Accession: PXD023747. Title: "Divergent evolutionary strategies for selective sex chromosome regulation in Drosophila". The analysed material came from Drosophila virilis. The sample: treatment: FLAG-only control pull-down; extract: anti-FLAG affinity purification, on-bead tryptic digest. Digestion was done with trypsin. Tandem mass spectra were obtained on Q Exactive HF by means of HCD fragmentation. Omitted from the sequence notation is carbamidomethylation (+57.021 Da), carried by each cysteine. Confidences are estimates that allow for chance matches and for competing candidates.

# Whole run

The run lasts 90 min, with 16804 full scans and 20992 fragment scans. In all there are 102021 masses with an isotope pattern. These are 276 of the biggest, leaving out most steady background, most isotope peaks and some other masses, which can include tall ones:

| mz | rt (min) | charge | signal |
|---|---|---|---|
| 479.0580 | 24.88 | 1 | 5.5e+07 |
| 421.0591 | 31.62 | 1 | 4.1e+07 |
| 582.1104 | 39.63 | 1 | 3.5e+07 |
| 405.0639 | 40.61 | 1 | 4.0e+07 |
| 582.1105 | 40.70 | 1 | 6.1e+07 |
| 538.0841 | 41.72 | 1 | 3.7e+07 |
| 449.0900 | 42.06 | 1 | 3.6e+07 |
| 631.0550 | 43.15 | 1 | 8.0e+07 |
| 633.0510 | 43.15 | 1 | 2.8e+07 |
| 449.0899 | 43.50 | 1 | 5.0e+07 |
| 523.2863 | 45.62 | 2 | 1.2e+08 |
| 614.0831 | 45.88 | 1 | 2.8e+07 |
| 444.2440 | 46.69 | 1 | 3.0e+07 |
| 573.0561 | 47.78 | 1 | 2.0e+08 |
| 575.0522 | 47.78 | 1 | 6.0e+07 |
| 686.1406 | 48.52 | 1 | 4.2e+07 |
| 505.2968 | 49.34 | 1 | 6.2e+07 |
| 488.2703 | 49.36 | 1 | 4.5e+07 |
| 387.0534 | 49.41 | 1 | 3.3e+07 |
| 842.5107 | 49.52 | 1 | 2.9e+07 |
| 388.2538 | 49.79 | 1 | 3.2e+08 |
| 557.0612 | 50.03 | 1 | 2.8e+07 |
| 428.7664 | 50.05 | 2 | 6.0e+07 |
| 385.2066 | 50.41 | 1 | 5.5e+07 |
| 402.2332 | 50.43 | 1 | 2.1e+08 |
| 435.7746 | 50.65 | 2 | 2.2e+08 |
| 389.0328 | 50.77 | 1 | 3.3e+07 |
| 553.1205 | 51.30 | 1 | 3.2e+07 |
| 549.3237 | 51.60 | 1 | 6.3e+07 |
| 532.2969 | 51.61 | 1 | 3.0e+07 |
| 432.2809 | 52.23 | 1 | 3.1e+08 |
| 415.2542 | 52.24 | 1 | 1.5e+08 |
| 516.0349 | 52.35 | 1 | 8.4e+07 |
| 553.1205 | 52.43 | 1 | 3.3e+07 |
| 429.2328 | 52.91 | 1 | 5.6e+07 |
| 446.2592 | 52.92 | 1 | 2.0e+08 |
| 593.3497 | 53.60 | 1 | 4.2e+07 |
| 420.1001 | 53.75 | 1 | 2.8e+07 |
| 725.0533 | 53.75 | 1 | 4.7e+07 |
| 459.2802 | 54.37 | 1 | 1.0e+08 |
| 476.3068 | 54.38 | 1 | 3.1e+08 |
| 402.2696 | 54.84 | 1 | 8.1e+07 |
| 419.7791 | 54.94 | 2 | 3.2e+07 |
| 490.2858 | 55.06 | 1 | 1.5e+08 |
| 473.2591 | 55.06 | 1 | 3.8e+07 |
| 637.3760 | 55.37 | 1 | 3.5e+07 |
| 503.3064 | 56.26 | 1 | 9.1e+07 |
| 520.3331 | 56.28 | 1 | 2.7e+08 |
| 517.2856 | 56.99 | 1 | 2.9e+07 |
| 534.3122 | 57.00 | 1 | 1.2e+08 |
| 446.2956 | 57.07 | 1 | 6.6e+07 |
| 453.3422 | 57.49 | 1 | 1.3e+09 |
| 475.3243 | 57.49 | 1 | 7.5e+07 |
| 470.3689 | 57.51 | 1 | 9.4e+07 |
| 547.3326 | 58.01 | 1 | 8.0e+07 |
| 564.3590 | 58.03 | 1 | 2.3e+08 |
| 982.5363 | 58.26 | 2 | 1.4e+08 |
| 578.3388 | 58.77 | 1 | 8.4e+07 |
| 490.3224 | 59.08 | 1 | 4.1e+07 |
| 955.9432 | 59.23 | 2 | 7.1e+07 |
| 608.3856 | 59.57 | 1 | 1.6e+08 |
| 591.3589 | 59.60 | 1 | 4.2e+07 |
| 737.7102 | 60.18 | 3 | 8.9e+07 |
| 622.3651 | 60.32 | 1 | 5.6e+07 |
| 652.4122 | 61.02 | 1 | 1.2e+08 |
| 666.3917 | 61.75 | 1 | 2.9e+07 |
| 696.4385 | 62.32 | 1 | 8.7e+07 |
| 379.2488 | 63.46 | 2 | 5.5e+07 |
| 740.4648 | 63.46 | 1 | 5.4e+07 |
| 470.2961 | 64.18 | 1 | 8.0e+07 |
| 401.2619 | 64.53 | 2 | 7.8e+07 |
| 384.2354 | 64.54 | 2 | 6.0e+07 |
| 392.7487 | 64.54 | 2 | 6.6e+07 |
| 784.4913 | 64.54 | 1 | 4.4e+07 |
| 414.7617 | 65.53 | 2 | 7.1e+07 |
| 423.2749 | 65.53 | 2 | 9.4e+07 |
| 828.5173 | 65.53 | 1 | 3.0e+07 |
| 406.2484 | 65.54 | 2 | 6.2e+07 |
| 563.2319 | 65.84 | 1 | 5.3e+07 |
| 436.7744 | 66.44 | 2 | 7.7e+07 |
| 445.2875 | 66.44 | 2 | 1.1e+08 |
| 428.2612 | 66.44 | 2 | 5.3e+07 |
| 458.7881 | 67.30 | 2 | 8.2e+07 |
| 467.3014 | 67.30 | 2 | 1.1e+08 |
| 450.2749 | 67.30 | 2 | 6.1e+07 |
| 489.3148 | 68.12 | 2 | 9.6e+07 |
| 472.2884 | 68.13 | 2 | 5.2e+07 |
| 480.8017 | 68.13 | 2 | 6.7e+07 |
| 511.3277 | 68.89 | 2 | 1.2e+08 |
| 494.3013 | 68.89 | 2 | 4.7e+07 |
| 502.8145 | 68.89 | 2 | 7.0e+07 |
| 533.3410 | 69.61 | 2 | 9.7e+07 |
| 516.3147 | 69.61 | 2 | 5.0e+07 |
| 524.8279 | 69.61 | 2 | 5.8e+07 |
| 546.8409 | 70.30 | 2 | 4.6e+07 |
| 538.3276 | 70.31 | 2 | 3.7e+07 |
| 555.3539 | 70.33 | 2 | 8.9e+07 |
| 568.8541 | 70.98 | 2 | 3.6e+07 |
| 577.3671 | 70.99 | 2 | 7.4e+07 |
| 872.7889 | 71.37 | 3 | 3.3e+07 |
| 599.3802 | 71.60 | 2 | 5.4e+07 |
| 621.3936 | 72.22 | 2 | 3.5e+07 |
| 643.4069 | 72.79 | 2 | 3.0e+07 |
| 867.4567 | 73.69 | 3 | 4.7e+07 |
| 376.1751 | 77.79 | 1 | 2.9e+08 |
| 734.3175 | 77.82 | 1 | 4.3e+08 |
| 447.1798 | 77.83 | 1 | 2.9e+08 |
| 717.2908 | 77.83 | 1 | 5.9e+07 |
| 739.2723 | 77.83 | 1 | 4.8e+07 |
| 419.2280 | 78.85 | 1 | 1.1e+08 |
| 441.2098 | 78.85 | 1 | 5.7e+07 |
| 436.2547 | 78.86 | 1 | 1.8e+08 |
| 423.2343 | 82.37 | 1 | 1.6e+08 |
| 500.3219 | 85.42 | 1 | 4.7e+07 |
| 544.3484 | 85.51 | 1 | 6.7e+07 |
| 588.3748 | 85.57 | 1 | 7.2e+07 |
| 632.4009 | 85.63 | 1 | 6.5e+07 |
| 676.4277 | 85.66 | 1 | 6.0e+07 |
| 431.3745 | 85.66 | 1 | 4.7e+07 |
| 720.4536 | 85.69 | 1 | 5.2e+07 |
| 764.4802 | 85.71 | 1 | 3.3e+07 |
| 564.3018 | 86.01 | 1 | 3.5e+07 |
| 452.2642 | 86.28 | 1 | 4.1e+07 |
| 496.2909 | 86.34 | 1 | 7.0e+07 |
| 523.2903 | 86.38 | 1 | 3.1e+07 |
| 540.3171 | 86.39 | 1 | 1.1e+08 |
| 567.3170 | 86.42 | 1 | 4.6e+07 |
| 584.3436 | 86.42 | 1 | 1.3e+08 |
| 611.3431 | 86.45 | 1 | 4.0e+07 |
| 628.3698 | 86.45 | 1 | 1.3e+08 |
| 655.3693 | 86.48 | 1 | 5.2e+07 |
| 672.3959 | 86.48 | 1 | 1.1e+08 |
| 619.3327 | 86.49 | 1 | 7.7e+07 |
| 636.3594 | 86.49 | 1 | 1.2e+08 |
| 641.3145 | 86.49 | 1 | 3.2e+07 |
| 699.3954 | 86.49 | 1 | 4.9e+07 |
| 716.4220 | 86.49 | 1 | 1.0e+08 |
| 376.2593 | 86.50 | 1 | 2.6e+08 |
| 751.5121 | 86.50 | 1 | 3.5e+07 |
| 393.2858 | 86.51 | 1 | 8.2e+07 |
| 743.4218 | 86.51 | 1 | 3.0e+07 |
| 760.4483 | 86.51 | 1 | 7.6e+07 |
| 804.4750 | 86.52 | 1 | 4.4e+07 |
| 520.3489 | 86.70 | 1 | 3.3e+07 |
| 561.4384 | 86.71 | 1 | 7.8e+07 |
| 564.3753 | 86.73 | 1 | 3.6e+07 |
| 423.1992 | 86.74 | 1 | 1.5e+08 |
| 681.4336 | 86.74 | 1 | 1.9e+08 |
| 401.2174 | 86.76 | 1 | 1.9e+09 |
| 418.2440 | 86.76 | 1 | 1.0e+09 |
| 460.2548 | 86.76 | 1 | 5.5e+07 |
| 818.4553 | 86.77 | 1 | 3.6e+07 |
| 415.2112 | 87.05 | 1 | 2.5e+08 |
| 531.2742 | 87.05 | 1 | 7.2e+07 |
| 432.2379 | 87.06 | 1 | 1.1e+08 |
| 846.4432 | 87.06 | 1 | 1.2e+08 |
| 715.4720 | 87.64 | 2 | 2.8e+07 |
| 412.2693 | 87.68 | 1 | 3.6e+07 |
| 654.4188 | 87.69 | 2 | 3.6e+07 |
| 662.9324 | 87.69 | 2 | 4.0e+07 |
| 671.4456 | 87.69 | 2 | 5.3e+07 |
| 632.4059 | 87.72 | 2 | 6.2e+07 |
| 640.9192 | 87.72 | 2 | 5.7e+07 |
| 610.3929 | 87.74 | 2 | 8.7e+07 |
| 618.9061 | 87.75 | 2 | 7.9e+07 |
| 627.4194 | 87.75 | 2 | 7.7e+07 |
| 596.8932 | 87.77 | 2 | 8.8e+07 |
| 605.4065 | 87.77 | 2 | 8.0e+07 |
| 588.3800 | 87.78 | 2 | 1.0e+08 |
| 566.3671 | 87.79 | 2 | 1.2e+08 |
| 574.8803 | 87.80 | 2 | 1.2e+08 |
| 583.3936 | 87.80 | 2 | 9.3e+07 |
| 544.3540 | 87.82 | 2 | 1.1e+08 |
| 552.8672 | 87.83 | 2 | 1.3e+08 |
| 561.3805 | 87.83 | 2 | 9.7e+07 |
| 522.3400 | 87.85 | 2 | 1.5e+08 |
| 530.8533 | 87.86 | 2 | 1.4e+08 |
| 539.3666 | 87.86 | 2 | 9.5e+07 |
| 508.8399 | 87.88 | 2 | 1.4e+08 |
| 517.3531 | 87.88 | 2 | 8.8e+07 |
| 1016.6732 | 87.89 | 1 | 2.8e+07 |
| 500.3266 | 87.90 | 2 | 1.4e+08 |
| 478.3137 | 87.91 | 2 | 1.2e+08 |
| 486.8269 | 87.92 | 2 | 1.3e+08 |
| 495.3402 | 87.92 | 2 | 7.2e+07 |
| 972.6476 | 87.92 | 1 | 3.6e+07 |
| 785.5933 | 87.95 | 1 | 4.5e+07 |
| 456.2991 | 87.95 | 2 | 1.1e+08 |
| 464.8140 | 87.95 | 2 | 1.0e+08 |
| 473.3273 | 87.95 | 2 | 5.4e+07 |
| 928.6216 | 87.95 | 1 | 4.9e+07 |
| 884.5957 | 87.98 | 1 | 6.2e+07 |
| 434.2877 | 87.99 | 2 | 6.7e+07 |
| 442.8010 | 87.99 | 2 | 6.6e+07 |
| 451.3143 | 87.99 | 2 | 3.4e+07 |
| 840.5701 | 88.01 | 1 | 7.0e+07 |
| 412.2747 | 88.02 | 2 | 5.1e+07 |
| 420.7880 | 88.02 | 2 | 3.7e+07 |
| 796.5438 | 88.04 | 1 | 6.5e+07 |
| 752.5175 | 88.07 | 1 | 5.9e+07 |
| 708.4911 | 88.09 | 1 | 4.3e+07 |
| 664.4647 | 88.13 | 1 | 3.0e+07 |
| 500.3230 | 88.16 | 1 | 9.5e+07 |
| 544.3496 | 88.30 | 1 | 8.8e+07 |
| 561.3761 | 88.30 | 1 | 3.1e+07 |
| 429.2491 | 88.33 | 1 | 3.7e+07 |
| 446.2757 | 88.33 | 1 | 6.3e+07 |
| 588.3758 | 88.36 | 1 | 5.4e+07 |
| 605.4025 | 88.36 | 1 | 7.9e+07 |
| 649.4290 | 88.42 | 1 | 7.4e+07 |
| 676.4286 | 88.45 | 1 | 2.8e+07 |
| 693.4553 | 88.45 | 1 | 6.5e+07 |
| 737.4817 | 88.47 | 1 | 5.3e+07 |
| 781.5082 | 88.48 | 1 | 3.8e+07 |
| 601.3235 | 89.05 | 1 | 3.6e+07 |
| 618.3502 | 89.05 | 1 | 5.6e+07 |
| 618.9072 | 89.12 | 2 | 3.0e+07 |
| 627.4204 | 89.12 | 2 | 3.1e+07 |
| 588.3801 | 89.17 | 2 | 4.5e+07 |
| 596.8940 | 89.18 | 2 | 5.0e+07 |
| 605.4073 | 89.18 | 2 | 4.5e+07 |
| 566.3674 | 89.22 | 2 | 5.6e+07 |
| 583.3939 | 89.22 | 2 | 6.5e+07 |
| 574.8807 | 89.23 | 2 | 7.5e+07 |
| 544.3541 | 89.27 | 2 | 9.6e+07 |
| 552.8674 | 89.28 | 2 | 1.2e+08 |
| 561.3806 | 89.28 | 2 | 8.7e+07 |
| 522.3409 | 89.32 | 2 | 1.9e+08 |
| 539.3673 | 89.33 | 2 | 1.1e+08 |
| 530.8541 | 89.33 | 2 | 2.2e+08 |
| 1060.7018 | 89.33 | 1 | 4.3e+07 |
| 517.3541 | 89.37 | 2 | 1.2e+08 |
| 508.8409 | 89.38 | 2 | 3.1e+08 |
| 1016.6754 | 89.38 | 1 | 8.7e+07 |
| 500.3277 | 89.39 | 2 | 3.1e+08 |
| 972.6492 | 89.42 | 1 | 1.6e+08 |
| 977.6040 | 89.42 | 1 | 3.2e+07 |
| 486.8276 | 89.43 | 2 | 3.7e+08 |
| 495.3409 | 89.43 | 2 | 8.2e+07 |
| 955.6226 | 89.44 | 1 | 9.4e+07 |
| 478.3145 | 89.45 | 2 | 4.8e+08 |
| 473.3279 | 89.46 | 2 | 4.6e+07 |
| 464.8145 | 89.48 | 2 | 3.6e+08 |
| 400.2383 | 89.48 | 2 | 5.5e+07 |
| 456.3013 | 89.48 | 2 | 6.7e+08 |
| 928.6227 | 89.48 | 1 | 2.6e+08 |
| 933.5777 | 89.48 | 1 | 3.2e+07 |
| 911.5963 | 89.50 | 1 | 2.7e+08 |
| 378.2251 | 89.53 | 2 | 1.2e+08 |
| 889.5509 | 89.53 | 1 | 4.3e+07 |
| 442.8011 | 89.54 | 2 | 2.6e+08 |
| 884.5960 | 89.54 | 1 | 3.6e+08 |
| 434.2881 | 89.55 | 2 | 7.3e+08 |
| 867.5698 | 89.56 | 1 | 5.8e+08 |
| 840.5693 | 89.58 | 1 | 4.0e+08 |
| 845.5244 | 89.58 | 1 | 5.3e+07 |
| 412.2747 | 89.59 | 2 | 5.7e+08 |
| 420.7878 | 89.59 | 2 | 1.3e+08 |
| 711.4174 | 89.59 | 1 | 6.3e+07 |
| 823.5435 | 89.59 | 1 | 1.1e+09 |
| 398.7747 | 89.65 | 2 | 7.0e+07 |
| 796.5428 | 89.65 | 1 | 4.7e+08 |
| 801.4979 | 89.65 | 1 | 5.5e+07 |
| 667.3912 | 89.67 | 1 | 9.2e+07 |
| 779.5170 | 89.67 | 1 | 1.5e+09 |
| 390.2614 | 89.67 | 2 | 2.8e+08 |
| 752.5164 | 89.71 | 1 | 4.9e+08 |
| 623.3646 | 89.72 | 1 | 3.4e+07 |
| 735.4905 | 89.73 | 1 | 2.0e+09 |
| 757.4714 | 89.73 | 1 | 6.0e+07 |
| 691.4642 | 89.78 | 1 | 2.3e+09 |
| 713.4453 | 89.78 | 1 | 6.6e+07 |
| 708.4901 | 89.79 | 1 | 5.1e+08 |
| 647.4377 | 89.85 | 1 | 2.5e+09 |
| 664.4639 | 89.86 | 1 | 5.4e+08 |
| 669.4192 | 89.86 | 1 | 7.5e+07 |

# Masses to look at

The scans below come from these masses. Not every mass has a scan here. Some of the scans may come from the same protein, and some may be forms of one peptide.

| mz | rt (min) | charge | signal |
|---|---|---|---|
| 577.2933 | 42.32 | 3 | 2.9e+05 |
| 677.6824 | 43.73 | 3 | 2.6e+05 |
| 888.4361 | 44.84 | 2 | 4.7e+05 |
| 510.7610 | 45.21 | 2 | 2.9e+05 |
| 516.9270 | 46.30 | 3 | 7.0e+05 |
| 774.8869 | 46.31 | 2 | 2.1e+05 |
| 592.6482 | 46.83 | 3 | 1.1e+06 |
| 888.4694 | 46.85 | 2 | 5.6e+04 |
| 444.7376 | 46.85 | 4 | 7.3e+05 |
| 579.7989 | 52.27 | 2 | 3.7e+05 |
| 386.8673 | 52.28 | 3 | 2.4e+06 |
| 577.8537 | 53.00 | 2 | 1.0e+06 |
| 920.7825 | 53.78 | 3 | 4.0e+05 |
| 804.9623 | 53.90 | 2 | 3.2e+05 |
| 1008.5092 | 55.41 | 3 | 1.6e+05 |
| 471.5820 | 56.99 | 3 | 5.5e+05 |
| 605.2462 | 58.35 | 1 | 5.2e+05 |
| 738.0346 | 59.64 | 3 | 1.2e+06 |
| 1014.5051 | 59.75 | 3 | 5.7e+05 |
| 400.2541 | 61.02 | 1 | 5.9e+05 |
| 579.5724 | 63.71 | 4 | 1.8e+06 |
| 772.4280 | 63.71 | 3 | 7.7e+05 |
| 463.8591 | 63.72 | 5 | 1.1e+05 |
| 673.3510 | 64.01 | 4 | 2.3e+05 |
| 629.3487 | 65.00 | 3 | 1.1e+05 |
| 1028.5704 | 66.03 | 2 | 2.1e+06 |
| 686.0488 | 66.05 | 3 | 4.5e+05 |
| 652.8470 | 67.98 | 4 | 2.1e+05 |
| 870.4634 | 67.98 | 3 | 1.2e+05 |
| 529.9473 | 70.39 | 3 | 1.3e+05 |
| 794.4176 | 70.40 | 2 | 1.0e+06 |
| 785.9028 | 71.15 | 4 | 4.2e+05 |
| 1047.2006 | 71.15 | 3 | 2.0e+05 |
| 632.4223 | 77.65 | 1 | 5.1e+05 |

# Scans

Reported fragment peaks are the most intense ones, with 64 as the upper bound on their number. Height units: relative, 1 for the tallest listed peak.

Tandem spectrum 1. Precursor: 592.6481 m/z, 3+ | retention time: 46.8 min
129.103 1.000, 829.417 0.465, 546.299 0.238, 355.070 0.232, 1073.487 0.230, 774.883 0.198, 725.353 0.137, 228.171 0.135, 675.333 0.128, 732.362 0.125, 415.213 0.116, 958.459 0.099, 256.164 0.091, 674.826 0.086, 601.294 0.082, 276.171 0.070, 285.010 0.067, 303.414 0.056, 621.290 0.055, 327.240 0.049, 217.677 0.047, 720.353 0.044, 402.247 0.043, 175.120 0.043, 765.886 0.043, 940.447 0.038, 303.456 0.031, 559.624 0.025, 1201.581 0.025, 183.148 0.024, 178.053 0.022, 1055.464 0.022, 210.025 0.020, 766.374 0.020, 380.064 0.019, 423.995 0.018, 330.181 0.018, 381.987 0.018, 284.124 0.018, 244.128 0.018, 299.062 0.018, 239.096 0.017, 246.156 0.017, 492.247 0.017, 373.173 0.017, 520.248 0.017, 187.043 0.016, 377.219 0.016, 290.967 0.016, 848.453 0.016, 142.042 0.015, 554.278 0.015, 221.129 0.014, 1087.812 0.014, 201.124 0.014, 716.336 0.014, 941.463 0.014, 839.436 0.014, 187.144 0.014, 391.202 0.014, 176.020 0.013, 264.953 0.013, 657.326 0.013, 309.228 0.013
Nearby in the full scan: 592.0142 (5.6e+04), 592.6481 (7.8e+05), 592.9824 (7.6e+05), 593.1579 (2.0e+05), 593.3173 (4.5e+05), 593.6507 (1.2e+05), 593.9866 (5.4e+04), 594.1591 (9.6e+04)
Peak labels: 175.120 -> y1 +R; 246.156 -> y2 +A; 402.247 -> y4 +GV; 546.299 -> y6 +GS; 732.362 -> y8 +GE; 829.417 -> y9 +P; 415.213 -> y9++; 958.459 -> y10 +E; 1073.487 -> y11 +D; 1201.581 -> y12 +K; 601.294 -> y12++; 674.826 -> y13++ +F; 725.353 -> y14++ +T; 774.883 -> y15++ +V; 559.624 -> y16+++ +K; 228.171 -> b2 +VK; 327.240 -> b3 +V; 765.886 -> b15++; 657.326 -> y7-H2O; 940.447 -> y10-H2O; 766.374 -> y15-NH3++; 309.228 -> b3-H2O; 201.124 -> VT internal; 244.128 -> KD internal; 276.171 -> FK internal; 284.124 -> EPG internal; 373.173 -> KDE internal; 377.219 -> TFK internal; 492.247 -> TFKD internal; 675.333 -> y13++ isotope
Ranking:
- VKVTFKDEPGEGSGVAR [99%]
From: HECT-type E3 ubiquitin transferase (Dvir\GJ11179, B4MC97)

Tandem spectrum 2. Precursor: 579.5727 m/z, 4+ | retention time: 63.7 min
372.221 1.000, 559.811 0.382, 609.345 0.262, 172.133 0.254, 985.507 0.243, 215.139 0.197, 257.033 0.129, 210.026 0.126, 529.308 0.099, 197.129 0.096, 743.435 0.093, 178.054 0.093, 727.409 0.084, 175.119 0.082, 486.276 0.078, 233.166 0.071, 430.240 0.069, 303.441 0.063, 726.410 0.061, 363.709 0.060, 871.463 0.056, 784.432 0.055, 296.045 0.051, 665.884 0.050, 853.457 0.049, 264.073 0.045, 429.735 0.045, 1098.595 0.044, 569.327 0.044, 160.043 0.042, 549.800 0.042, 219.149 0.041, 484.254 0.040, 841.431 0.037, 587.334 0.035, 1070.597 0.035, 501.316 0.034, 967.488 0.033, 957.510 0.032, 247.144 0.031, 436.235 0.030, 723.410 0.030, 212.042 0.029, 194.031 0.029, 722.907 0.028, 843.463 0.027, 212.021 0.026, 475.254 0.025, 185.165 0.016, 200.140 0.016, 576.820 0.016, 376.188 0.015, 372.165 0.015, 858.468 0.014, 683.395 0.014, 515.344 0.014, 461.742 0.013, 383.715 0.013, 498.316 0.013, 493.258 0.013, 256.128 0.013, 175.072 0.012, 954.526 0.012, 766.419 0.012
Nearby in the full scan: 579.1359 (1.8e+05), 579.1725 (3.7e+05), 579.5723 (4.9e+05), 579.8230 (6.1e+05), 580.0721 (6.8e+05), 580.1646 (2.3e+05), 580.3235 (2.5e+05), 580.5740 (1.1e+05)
Peak labels: 175.119 -> y1 +R; 515.344 -> y4 +ALR; 743.435 -> y6 +PM; 372.221 -> y6++; 858.468 -> y7 +D; 429.735 -> y7++; 486.276 -> y8++ +I; 559.811 -> y9++ +F; 609.345 -> y10++ +V; 665.884 -> y11++ +L; 722.907 -> y12++ +N; 766.419 -> y13++ +S; 175.072 -> b2 +SS; 430.240 -> b4 +VR; 529.308 -> b5 +V; 727.409 -> b7 +PT; 784.432 -> b8 +G; 871.463 -> b9 +S; 436.235 -> b9++; 985.507 -> b10 +N; 493.258 -> b10++; 1098.595 -> b11 +L; 549.800 -> b11++; 498.316 -> y4-NH3; 726.410 -> y6-NH3; 363.709 -> y6-NH3++; 841.431 -> y7-NH3; 954.526 -> y8-NH3; 256.128 -> b3-H2O; 383.715 -> b8-H2O++; 853.457 -> b9-H2O; 967.488 -> b10-H2O; 484.254 -> b10-H2O++; 501.316 -> a5; 843.463 -> a9; 957.510 -> a10; 1070.597 -> a11; 197.129 -> VP internal; 219.149 -> VF-CO internal; 247.144 -> VF internal; 376.188 -> FID internal; 475.254 -> VFID internal; 569.327 -> PMALR internal; 723.410 -> y12++ isotope
Ranking:
- SSVRVPTGSNLVFIDPMALRR [99%]
From: HECT-type E3 ubiquitin transferase (Dvir\GJ11179, B4MC97)

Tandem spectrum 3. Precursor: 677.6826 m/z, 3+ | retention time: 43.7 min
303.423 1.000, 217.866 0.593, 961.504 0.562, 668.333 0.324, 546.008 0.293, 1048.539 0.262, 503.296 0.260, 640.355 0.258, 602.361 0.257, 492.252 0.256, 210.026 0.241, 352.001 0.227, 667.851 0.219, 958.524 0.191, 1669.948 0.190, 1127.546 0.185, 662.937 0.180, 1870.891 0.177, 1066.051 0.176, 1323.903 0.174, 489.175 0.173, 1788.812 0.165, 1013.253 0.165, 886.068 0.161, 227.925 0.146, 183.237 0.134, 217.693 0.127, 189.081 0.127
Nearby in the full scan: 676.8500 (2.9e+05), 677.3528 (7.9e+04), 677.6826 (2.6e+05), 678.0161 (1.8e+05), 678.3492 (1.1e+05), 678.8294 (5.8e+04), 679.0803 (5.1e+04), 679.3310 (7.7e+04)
Peak labels: 503.296 -> y4; 602.361 -> y5 +V; 961.504 -> y9; 1048.539 -> y10 +S; 640.355 -> b6; 492.252 -> b10++; 1127.546 -> b12 +SG
Ranking:
- VRNVGNTGNASGSNTVITNR [90%]
From: HECT-type E3 ubiquitin transferase (Dvir\GJ11179, B4MC97)

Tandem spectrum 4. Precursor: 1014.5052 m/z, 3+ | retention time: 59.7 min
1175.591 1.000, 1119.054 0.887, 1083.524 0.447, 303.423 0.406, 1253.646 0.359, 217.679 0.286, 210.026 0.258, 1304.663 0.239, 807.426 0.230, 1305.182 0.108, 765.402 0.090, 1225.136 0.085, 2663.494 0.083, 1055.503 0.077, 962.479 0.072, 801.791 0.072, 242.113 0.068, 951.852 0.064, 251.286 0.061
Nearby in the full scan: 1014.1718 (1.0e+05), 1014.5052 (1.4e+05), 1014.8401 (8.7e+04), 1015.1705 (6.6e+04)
Peak labels: 765.402 -> y6; 962.479 -> y18++; 1083.524 -> y21++ +GNA; 1119.054 -> y22++ +A; 1175.591 -> y23++ +I; 1225.136 -> y24++ +V; 1253.646 -> y25++ +G; 242.113 -> b3-H2O
Ranking:
- TSASSTGVIAGNASLSAQITSANADREAFSR via the M+1 peak [60%]
From: HECT-type E3 ubiquitin transferase (Dvir\GJ11179, B4MC97), if the peptide is right

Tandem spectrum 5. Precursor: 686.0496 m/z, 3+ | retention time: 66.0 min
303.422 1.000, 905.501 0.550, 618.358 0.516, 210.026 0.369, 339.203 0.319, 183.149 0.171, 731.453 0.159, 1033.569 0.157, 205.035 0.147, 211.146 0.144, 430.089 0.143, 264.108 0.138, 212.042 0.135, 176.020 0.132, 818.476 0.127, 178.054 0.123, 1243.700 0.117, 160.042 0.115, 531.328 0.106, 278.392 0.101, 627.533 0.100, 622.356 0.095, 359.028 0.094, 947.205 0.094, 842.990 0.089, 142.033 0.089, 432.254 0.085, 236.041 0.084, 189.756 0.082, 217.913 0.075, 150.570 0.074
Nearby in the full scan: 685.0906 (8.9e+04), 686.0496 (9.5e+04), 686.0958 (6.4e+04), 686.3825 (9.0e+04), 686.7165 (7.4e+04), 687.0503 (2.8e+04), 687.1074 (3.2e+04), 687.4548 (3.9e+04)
Peak labels: 432.254 -> y4; 531.328 -> y5 +V; 618.358 -> y6 +S; 731.453 -> y7 +L; 818.476 -> y8 +S; 905.501 -> y9 +S; 1033.569 -> y10 +Q; 1243.700 -> y12 +PI; 622.356 -> y12++; 339.203 -> PIQ internal
Ranking:
- IGITDDVVPIQSSLSVSAVR [90%]
From: HECT-type E3 ubiquitin transferase (Dvir\GJ11179, B4MC97)

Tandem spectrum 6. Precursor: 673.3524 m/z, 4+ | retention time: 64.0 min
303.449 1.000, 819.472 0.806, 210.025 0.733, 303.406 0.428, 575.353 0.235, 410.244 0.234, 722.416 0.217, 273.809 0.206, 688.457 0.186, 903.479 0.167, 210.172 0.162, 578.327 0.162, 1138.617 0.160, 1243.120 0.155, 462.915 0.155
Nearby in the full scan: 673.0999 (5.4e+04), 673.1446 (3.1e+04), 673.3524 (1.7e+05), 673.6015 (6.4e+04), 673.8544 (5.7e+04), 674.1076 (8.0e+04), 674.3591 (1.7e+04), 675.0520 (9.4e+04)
Peak labels: 575.353 -> y5; 722.416 -> y6 +F; 819.472 -> y7 +P; 410.244 -> y7++; 1138.617 -> y10 +YGV
Ranking:
- MPNLDSVQVGGTHSKYGVPFSSILR via the M+1 peak [60%]
From: HECT-type E3 ubiquitin transferase (Dvir\GJ11179, B4MC97), if the peptide is right

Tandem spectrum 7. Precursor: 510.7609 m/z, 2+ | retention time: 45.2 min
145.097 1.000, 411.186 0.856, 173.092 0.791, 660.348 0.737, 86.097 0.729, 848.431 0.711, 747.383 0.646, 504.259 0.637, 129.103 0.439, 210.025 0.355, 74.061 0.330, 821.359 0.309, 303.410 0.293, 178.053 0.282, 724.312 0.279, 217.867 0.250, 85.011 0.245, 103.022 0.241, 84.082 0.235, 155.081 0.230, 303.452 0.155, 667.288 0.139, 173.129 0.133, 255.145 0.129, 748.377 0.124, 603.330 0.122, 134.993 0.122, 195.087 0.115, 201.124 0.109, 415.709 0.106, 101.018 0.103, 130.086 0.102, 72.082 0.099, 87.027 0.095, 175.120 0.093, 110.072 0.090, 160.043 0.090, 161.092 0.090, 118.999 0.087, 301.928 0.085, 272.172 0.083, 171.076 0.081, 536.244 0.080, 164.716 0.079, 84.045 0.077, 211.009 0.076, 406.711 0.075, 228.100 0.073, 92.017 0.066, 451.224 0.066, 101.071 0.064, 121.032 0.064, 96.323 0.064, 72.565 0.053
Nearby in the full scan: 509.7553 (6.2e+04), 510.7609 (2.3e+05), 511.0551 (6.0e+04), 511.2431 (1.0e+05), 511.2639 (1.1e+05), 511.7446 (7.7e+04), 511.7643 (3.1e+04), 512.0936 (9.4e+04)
Peak labels: 175.120 -> y1 +R; 272.172 -> y2 +P; 504.259 -> y4 +TM; 603.330 -> y5 +V; 660.348 -> y6 +G; 747.383 -> y7 +S; 848.431 -> y8 +T; 173.092 -> b2 +TA; 255.145 -> y2-NH3; 415.709 -> y8-H2O++; 155.081 -> b2-H2O; 74.061 -> a1; 145.097 -> a2; 173.129 -> VT-CO internal; 201.124 -> VT internal; 72.082 -> imm V
Ranking:
- TATSGVTMPR [99%]
From: HECT-type E3 ubiquitin transferase (Dvir\GJ11179, B4MC97)

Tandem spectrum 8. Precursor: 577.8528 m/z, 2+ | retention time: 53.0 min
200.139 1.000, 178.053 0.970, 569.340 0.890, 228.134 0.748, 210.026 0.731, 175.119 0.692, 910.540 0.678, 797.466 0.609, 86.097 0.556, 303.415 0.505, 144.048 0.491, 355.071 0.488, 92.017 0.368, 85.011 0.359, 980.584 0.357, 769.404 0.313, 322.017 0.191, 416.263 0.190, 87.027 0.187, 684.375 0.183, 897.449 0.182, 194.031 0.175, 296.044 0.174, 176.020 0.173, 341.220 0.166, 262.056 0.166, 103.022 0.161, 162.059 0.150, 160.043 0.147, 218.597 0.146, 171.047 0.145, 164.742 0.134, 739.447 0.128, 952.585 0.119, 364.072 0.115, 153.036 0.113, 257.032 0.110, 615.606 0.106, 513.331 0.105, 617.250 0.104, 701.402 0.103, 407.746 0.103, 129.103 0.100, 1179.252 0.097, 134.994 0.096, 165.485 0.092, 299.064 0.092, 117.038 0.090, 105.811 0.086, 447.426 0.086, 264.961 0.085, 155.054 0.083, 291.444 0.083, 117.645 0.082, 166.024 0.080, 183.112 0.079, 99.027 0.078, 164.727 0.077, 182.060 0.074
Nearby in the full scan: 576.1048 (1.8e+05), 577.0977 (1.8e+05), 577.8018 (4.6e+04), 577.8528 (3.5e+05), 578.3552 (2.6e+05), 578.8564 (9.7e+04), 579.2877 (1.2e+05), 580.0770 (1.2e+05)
Peak labels: 175.119 -> y1 +R; 416.263 -> y3 +LQ; 701.402 -> y5 +RE; 407.746 -> y6++ +I; 228.134 -> b2 +NL; 341.220 -> b3 +I; 739.447 -> b6 +IRE; 980.584 -> b8 +LQ; 684.375 -> y5-NH3; 797.466 -> y6-NH3; 910.540 -> y7-NH3; 200.139 -> a2; 569.340 -> precursor-NH3++; 86.097 -> imm L/I
Ranking:
- NLIIRELQR [60%]
From: HECT-type E3 ubiquitin transferase (Dvir\GJ11179, B4MC97), if the peptide is right

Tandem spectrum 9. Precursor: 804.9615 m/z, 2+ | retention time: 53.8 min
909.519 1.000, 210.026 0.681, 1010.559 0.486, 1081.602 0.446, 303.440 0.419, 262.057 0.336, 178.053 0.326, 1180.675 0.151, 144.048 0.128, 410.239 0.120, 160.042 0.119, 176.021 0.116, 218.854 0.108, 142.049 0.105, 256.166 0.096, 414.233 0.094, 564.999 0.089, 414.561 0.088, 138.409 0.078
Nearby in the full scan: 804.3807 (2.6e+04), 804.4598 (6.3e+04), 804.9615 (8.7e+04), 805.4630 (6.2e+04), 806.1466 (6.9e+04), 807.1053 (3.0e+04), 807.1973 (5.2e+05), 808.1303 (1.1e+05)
Peak labels: 909.519 -> y9; 1010.559 -> y10 +T; 1081.602 -> y11 +A; 1180.675 -> y12 +V; 256.166 -> b3 +IAA; 410.239 -> b5-H2O
Ranking:
- IAATAVATPPPTIAASR via the M+1 peak [90%]
From: Uncharacterized protein, isoform A (Dvir\GJ15239, B4MCY7)

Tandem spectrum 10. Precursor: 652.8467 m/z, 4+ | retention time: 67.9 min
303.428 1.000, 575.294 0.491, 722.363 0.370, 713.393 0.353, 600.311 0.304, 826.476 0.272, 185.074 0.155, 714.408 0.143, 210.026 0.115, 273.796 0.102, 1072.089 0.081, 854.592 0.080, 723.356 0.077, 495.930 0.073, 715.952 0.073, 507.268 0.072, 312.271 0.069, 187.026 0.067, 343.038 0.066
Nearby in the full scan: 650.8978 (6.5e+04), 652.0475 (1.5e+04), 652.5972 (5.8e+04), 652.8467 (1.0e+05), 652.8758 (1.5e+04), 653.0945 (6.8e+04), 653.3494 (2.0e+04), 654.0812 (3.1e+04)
Peak labels: 575.294 -> y5; 722.363 -> y6 +F; 600.311 -> b5; 713.393 -> b6 +I; 826.476 -> b7 +I
Ranking:
- NRESLIIQTFKELNAQFGTQNR via the M+1 peak [55%]
From: HECT-type E3 ubiquitin transferase (Dvir\GJ11179, B4MC97), if the peptide is right

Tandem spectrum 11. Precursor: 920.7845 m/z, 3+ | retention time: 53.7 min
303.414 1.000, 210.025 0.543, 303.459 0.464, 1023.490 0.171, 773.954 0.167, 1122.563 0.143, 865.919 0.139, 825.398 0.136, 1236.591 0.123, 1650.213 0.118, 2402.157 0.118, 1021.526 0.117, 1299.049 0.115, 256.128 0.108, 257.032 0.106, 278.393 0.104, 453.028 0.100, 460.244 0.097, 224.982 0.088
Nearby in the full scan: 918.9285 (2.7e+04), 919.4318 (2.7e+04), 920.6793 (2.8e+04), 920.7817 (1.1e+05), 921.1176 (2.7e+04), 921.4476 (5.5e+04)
Peak labels: 1021.526 -> y10; 1122.563 -> y11 +T; 865.919 -> y17++; 1236.591 -> y25++
Ranking:
- STVPASTAVNTPSAESHTMATTASNLGR via the M+1 peak [60%]
From: HECT-type E3 ubiquitin transferase (Dvir\GJ11179, B4MC97), if the peptide is right

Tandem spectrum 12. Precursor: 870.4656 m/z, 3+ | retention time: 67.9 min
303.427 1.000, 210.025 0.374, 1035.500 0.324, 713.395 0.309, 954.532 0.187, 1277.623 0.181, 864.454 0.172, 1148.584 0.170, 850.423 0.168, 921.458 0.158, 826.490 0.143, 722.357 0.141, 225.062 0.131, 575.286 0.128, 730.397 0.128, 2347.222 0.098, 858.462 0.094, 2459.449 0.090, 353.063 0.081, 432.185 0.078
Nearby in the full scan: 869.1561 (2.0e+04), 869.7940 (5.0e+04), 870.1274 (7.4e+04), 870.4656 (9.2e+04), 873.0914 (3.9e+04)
Peak labels: 575.286 -> y5; 722.357 -> y6 +F; 850.423 -> y7 +Q; 921.458 -> y8 +A; 1035.500 -> y9 +N; 1148.584 -> y10 +L; 1277.623 -> y11 +E; 713.395 -> b6; 826.490 -> b7 +I; 954.532 -> b8 +Q; 730.397 -> b12++
Ranking:
- NRESLIIQTFKELNAQFGTQNR via the M+2 peak [90%]
From: HECT-type E3 ubiquitin transferase (Dvir\GJ11179, B4MC97)

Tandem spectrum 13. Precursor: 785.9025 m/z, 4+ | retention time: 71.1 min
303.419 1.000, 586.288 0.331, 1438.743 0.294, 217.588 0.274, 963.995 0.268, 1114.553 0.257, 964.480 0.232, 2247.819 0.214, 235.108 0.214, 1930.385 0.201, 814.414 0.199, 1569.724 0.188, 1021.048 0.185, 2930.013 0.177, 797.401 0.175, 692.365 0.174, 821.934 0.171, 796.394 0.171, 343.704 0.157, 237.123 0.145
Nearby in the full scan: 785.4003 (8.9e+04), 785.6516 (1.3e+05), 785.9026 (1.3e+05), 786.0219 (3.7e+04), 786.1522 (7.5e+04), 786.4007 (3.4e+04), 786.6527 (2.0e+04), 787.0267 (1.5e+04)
Peak labels: 586.288 -> y6; 1114.553 -> y11; 1438.743 -> y14 +PNL; 963.995 -> y19++; 235.108 -> b2 +SF; 796.394 -> y8-NH3; 797.401 -> y8-NH3 isotope
Ranking:
- SFYTSISEALLASAKMPNLDSVQVGGTHSK via the M+2 peak [60%]
From: HECT-type E3 ubiquitin transferase (Dvir\GJ11179, B4MC97), if the peptide is right

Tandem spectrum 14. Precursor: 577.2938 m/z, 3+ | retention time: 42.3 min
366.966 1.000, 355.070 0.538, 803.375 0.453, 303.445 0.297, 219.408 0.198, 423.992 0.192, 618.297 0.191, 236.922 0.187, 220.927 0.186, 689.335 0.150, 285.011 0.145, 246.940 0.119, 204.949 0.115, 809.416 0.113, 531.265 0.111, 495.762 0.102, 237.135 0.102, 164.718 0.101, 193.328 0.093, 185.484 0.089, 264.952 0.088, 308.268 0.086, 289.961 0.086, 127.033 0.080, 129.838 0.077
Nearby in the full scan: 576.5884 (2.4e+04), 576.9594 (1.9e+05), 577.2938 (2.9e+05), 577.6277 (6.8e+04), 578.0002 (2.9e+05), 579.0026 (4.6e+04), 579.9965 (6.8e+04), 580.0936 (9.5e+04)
Peak labels: 531.265 -> y4; 618.297 -> y5 +S; 689.335 -> y6 +A; 803.375 -> y7 +N; 237.135 -> b2 +HV; 809.416 -> b8-H2O
Ranking:
- HVLSTTTSVNASNNQR via the M+1 peak [90%]
From: Uncharacterized protein, isoform A (Dvir\GJ15239, B4MCY7)

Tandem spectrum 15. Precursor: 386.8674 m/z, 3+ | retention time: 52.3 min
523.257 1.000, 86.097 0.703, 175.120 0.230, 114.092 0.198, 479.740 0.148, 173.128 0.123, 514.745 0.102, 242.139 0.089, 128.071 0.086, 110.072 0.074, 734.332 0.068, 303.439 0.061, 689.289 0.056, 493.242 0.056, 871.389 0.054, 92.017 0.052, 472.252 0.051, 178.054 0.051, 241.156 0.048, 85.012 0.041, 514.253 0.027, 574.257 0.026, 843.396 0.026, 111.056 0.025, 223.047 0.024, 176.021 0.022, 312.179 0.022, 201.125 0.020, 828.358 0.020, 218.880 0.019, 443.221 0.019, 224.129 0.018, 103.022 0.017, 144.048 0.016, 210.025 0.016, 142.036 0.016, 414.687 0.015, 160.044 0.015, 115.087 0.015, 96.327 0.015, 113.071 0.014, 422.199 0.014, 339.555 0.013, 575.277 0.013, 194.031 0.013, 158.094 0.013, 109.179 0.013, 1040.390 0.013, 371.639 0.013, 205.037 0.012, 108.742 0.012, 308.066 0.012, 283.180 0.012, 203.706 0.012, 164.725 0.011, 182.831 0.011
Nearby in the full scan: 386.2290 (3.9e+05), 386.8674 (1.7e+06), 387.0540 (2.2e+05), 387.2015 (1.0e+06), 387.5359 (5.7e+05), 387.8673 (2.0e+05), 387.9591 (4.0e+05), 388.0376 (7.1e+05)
Peak labels: 175.120 -> y1 +R; 312.179 -> y2 +H; 443.221 -> y3 +M; 574.257 -> y4 +M; 689.289 -> y5 +D; 479.740 -> y7++ +LR; 523.257 -> y8++ +S; 201.125 -> b2 +IS; 158.094 -> y1-NH3; 828.358 -> y6-NH3; 414.687 -> y6-NH3++; 514.253 -> y8-H2O++; 514.745 -> y8-NH3++; 173.128 -> a2; 472.252 -> SLRD internal; 86.097 -> imm L/I; 110.072 -> imm H
Ranking:
- ISLRDMMHR [99%]
From: HECT-type E3 ubiquitin transferase (Dvir\GJ11179, B4MC97)

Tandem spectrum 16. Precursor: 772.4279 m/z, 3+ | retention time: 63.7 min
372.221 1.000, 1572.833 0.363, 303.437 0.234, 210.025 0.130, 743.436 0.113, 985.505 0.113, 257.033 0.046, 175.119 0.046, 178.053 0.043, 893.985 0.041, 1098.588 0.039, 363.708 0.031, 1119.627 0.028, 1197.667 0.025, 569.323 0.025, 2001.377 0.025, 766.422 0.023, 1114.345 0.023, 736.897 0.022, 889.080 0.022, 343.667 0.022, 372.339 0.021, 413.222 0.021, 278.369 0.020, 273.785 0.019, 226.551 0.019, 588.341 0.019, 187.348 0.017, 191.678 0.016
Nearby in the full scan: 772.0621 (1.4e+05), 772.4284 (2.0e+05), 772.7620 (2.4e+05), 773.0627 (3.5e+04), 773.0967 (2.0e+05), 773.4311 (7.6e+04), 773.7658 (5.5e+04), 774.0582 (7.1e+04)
Same neutral mass as scan 2, in a different charge state and at about the same time. Recurring here: that scan's b10, b11, y1, y6, y6++ and y13++.
Peak labels: 175.119 -> y1 +R; 743.436 -> y6; 372.221 -> y6++; 766.422 -> y13++; 893.985 -> y16++ +PTG; 985.505 -> b10; 1098.588 -> b11 +L; 1197.667 -> b12 +V; 1572.833 -> b15 +FID; 363.708 -> y6-NH3++; 413.222 -> PMAL internal; 569.323 -> PMALR internal
Ranking:
- SSVRVPTGSNLVFIDPMALRR [90%]
From: HECT-type E3 ubiquitin transferase (Dvir\GJ11179, B4MC97)

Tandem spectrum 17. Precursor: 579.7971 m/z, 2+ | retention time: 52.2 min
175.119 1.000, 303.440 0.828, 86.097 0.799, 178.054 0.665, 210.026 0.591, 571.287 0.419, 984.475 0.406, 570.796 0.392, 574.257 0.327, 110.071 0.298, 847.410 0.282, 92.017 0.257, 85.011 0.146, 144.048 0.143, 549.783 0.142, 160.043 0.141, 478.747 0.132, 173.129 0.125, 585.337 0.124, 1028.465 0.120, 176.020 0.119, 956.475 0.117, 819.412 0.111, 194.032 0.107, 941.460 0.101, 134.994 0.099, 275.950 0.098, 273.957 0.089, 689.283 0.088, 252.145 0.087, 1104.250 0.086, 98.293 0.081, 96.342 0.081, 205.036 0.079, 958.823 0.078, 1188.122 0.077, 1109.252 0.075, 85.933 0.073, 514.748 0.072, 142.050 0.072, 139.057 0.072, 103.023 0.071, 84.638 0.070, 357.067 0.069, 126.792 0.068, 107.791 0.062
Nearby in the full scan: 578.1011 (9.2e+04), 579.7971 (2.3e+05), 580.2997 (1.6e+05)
The same neutral mass as scan 15, in a different charge state and at about the same time. The peaks in common include scan 15's y1, y4 and y5.
Peak labels: 175.119 -> y1 +R; 574.257 -> y4 +MMH; 689.283 -> y5 +D; 585.337 -> b5; 847.410 -> b7 +MM; 984.475 -> b8 +H; 941.460 -> y7-NH3; 1028.465 -> y8-NH3; 514.748 -> y8-NH3++; 173.129 -> a2; 956.475 -> a8; 570.796 -> precursor-H2O++; 571.287 -> precursor-NH3++; 86.097 -> imm L/I; 110.071 -> imm H
Ranking:
- ISLRDMMHR [95%]
From: HECT-type E3 ubiquitin transferase (Dvir\GJ11179, B4MC97)

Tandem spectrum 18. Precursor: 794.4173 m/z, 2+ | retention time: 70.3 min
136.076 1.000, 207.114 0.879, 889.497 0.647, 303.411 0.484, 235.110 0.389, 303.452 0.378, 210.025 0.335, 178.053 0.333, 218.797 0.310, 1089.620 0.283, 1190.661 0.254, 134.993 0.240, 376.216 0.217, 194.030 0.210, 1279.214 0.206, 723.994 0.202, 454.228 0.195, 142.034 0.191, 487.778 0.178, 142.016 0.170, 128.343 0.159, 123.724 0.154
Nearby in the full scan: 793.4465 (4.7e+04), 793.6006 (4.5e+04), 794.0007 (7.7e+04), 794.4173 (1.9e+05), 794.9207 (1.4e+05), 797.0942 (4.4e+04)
Peak labels: 376.216 -> y4; 889.497 -> y9; 1089.620 -> y11 +SI; 1190.661 -> y12 +T; 235.110 -> b2 +SF; 207.114 -> a2; 136.076 -> imm Y
Ranking:
- SFYTSISEALLASAK [90%]
From: HECT-type E3 ubiquitin transferase (Dvir\GJ11179, B4MC97)

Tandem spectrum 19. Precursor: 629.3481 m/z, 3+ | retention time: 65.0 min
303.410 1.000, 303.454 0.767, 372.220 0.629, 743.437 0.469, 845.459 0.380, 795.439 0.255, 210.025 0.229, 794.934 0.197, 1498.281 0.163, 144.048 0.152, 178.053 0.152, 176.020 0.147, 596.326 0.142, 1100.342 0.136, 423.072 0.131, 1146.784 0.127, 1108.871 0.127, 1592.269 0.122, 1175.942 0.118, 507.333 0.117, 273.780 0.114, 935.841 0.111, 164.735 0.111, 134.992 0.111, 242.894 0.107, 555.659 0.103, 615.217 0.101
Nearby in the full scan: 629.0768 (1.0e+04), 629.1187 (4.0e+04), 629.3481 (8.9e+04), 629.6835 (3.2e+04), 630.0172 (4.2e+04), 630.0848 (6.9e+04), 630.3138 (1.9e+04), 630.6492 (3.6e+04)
Peak labels: 743.437 -> y6; 372.220 -> y6++; 794.934 -> y14++; 845.459 -> y15++ +T; 596.326 -> y16+++ +P; 795.439 -> y14++ isotope
Ranking:
- VPTGSNLVFIDPMALRR [60%]
From: HECT-type E3 ubiquitin transferase (Dvir\GJ11179, B4MC97), if the peptide is right

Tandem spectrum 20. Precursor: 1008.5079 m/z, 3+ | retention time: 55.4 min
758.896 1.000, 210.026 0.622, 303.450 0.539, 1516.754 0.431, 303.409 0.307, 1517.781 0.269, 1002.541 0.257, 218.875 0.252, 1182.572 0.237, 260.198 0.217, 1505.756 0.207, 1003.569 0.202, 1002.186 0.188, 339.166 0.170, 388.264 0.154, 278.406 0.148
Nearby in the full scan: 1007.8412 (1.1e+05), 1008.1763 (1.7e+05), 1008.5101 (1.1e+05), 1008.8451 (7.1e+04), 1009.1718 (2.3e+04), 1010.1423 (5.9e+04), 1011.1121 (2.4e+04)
Peak labels: 260.198 -> y2 +LK; 1002.541 -> y10; 1516.754 -> y14; 758.896 -> y14++; 1505.756 -> b15
Ranking:
- AGTSTLKLESDDSSLPECKNASATGIQLK via the M+2 peak [50%]
- AGTSTLKLESDDSSLPECKN(+0.98)ASATGIQLK via the M+1 peak [10%]
From: HECT-type E3 ubiquitin transferase (Dvir\GJ11179, B4MC97), if the peptide is right

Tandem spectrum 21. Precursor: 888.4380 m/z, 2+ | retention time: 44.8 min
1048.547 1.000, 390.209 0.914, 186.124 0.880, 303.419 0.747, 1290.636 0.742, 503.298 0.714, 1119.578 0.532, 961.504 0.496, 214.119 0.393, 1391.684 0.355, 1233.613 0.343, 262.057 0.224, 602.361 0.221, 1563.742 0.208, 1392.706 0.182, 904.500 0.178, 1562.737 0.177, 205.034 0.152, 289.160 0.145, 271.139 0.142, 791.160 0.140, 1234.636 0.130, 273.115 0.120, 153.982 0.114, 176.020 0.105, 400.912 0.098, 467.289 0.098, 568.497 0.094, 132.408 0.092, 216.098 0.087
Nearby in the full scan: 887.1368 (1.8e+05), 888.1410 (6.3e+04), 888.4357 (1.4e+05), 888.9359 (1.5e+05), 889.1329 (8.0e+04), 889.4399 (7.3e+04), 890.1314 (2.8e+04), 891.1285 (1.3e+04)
Relative to scan 3, this peptide measures about 255.16 Da lighter. The peaks in common include scan 3's y4, y5, y9 and y10.
Peak labels: 289.160 -> y2 +NR; 390.209 -> y3 +T; 503.298 -> y4 +I; 602.361 -> y5 +V; 904.500 -> y8 +SNT; 961.504 -> y9 +G; 1048.547 -> y10 +S; 1119.578 -> y11 +A; 1233.613 -> y12 +N; 1290.636 -> y13 +G; 1391.684 -> y14 +T; 1562.737 -> y16 +GN; 214.119 -> b2 +NV; 271.139 -> b3 +G; 186.124 -> a2; 216.098 -> NT internal; 1563.742 -> y16 isotope
Ranking:
- NVGNTGNASGSNTVITNR [99%]
From: HECT-type E3 ubiquitin transferase (Dvir\GJ11179, B4MC97)

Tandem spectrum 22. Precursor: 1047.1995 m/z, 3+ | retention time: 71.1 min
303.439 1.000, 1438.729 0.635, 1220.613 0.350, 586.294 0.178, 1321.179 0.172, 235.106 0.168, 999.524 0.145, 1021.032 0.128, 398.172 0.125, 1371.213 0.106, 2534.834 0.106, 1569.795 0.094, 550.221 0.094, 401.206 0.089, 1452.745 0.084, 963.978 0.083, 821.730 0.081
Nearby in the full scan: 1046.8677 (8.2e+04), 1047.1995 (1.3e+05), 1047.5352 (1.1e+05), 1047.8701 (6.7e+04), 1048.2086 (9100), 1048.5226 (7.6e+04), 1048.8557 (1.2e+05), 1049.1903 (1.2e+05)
Peak labels: 586.294 -> y6; 999.524 -> y10; 1438.729 -> y14; 963.978 -> y19++; 1220.613 -> y24++; 1371.213 -> y27++ +TSI; 1452.745 -> y28++ +Y; 235.106 -> b2 +SF; 398.172 -> b3 +Y; 1569.795 -> b15; 401.206 -> ISEA internal
Ranking:
- SFYTSISEALLASAKMPNLDSVQVGGTHSK via the M+1 peak [90%]
From: HECT-type E3 ubiquitin transferase (Dvir\GJ11179, B4MC97)

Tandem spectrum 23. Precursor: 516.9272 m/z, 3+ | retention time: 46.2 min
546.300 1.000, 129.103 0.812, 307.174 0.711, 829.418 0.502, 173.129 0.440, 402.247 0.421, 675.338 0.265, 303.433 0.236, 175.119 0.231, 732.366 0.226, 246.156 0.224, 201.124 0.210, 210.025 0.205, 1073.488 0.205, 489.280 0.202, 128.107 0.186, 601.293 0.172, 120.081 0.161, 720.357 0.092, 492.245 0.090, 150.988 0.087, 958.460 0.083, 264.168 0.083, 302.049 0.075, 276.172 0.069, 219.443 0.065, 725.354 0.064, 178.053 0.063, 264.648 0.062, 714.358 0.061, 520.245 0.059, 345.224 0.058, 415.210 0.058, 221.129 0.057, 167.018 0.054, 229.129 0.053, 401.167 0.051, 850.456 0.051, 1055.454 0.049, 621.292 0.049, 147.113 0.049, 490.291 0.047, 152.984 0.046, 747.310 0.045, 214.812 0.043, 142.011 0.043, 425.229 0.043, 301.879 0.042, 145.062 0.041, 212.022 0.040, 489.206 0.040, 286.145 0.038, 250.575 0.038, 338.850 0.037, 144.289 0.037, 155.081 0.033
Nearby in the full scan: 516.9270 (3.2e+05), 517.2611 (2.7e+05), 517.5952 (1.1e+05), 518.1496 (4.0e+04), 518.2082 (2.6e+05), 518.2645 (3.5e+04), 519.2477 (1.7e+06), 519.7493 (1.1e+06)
Relative to scan 1, this peptide measures about 227.16 Da lighter. The peaks in common include that scan's y6, y8, y9, y9++, y10, y11, y12++ and y14++.
Peak labels: 175.119 -> y1 +R; 246.156 -> y2 +A; 345.224 -> y3 +V; 402.247 -> y4 +G; 489.280 -> y5 +S; 546.300 -> y6 +G; 675.338 -> y7 +E; 732.366 -> y8 +G; 829.418 -> y9 +P; 415.210 -> y9++; 958.460 -> y10 +E; 1073.488 -> y11 +D; 601.293 -> y12++ +K; 725.354 -> y14++ +TF; 201.124 -> b2 +VT; 720.357 -> b6; 229.129 -> y2-NH3; 264.648 -> y6-H2O++; 714.358 -> y8-H2O; 173.129 -> a2; 145.062 -> GS internal; 155.081 -> PG internal; 276.172 -> FK internal; 492.245 -> TFKD internal; 520.245 -> FKDE internal; 120.081 -> imm F
Ranking:
- VTFKDEPGEGSGVAR [99%]
From: HECT-type E3 ubiquitin transferase (Dvir\GJ11179, B4MC97)

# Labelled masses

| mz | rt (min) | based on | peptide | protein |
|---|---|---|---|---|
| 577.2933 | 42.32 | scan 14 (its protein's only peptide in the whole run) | HVLSTTTSVNASNNQR via the M+1 peak | Uncharacterized protein, isoform A (B4MCY7) (rests on one peptide) |
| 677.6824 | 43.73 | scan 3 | VRNVGNTGNASGSNTVITNR | HECT-type E3 ubiquitin transferase (B4MC97) |
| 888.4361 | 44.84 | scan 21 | NVGNTGNASGSNTVITNR | HECT-type E3 ubiquitin transferase (B4MC97) |
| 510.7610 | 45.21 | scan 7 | TATSGVTMPR | HECT-type E3 ubiquitin transferase (B4MC97) |
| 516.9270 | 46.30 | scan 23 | VTFKDEPGEGSGVAR | HECT-type E3 ubiquitin transferase (B4MC97) |
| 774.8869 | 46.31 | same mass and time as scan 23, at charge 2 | VTFKDEPGEGSGVAR | HECT-type E3 ubiquitin transferase (B4MC97) |
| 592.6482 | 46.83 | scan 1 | VKVTFKDEPGEGSGVAR | HECT-type E3 ubiquitin transferase (B4MC97) |
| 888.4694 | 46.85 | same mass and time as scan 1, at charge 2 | VKVTFKDEPGEGSGVAR | HECT-type E3 ubiquitin transferase (B4MC97) |
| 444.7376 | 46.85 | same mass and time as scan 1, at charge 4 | VKVTFKDEPGEGSGVAR | HECT-type E3 ubiquitin transferase (B4MC97) |
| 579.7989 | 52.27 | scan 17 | ISLRDMMHR | HECT-type E3 ubiquitin transferase (B4MC97) |
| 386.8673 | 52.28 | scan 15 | ISLRDMMHR | HECT-type E3 ubiquitin transferase (B4MC97) |
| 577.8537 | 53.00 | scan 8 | NLIIRELQR (uncertain) | HECT-type E3 ubiquitin transferase (B4MC97), if the peptide is right |
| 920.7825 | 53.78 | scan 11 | STVPASTAVNTPSAESHTMATTASNLGR via the M+1 peak (uncertain) | HECT-type E3 ubiquitin transferase (B4MC97), if the peptide is right |
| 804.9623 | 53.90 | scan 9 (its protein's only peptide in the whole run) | IAATAVATPPPTIAASR via the M+1 peak | Uncharacterized protein, isoform A (B4MCY7) (rests on one peptide) |
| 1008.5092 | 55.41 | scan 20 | AGTSTLKLESDDSSLPECKNASATGIQLK via the M+2 peak (only a guess) | HECT-type E3 ubiquitin transferase (B4MC97), if the peptide is right |
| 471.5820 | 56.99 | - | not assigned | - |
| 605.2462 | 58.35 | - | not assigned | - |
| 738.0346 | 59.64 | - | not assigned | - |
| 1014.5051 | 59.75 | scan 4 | TSASSTGVIAGNASLSAQITSANADREAFSR via the M+1 peak (uncertain) | HECT-type E3 ubiquitin transferase (B4MC97), if the peptide is right |
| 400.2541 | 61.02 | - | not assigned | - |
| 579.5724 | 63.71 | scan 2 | SSVRVPTGSNLVFIDPMALRR | HECT-type E3 ubiquitin transferase (B4MC97) |
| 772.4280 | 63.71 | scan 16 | SSVRVPTGSNLVFIDPMALRR | HECT-type E3 ubiquitin transferase (B4MC97) |
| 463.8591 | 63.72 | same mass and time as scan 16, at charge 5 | SSVRVPTGSNLVFIDPMALRR | HECT-type E3 ubiquitin transferase (B4MC97) |
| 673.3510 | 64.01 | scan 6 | MPNLDSVQVGGTHSKYGVPFSSILR via the M+1 peak (uncertain) | HECT-type E3 ubiquitin transferase (B4MC97), if the peptide is right |
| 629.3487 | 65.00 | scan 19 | VPTGSNLVFIDPMALRR (uncertain) | HECT-type E3 ubiquitin transferase (B4MC97), if the peptide is right |
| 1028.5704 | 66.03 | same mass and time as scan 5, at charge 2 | IGITDDVVPIQSSLSVSAVR | HECT-type E3 ubiquitin transferase (B4MC97) |
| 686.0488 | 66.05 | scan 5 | IGITDDVVPIQSSLSVSAVR | HECT-type E3 ubiquitin transferase (B4MC97) |
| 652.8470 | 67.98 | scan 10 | NRESLIIQTFKELNAQFGTQNR via the M+1 peak (uncertain) | HECT-type E3 ubiquitin transferase (B4MC97), if the peptide is right |
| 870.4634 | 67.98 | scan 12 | NRESLIIQTFKELNAQFGTQNR via the M+2 peak | HECT-type E3 ubiquitin transferase (B4MC97) |
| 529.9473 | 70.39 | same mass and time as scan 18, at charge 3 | SFYTSISEALLASAK | HECT-type E3 ubiquitin transferase (B4MC97) |
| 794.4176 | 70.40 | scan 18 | SFYTSISEALLASAK | HECT-type E3 ubiquitin transferase (B4MC97) |
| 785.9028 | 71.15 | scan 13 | SFYTSISEALLASAKMPNLDSVQVGGTHSK via the M+2 peak (uncertain) | HECT-type E3 ubiquitin transferase (B4MC97), if the peptide is right |
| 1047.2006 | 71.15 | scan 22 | SFYTSISEALLASAKMPNLDSVQVGGTHSK via the M+1 peak | HECT-type E3 ubiquitin transferase (B4MC97) |
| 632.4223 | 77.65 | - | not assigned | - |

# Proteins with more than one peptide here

- Scans 1, 2, 3, 5, 7, 12, 15, 16, 17, 18, 21, 22 and 23: 11 peptides of HECT-type E3 ubiquitin transferase (Dvir\GJ11179, B4MC97). These scans cover residues 966-975, 1019-1027, 1322-1341, 1743-1763, 2195-2214, 2347-2368 and 2379-2425 of its 2881 residues. Scans 4, 6, 8, 10, 11, 13, 19 and 20 may belong here too.
- Scans 9 and 14: 2 peptides of Uncharacterized protein, isoform A (Dvir\GJ15239, B4MCY7). These scans cover residues 181-197 and 710-725 of its 991 residues.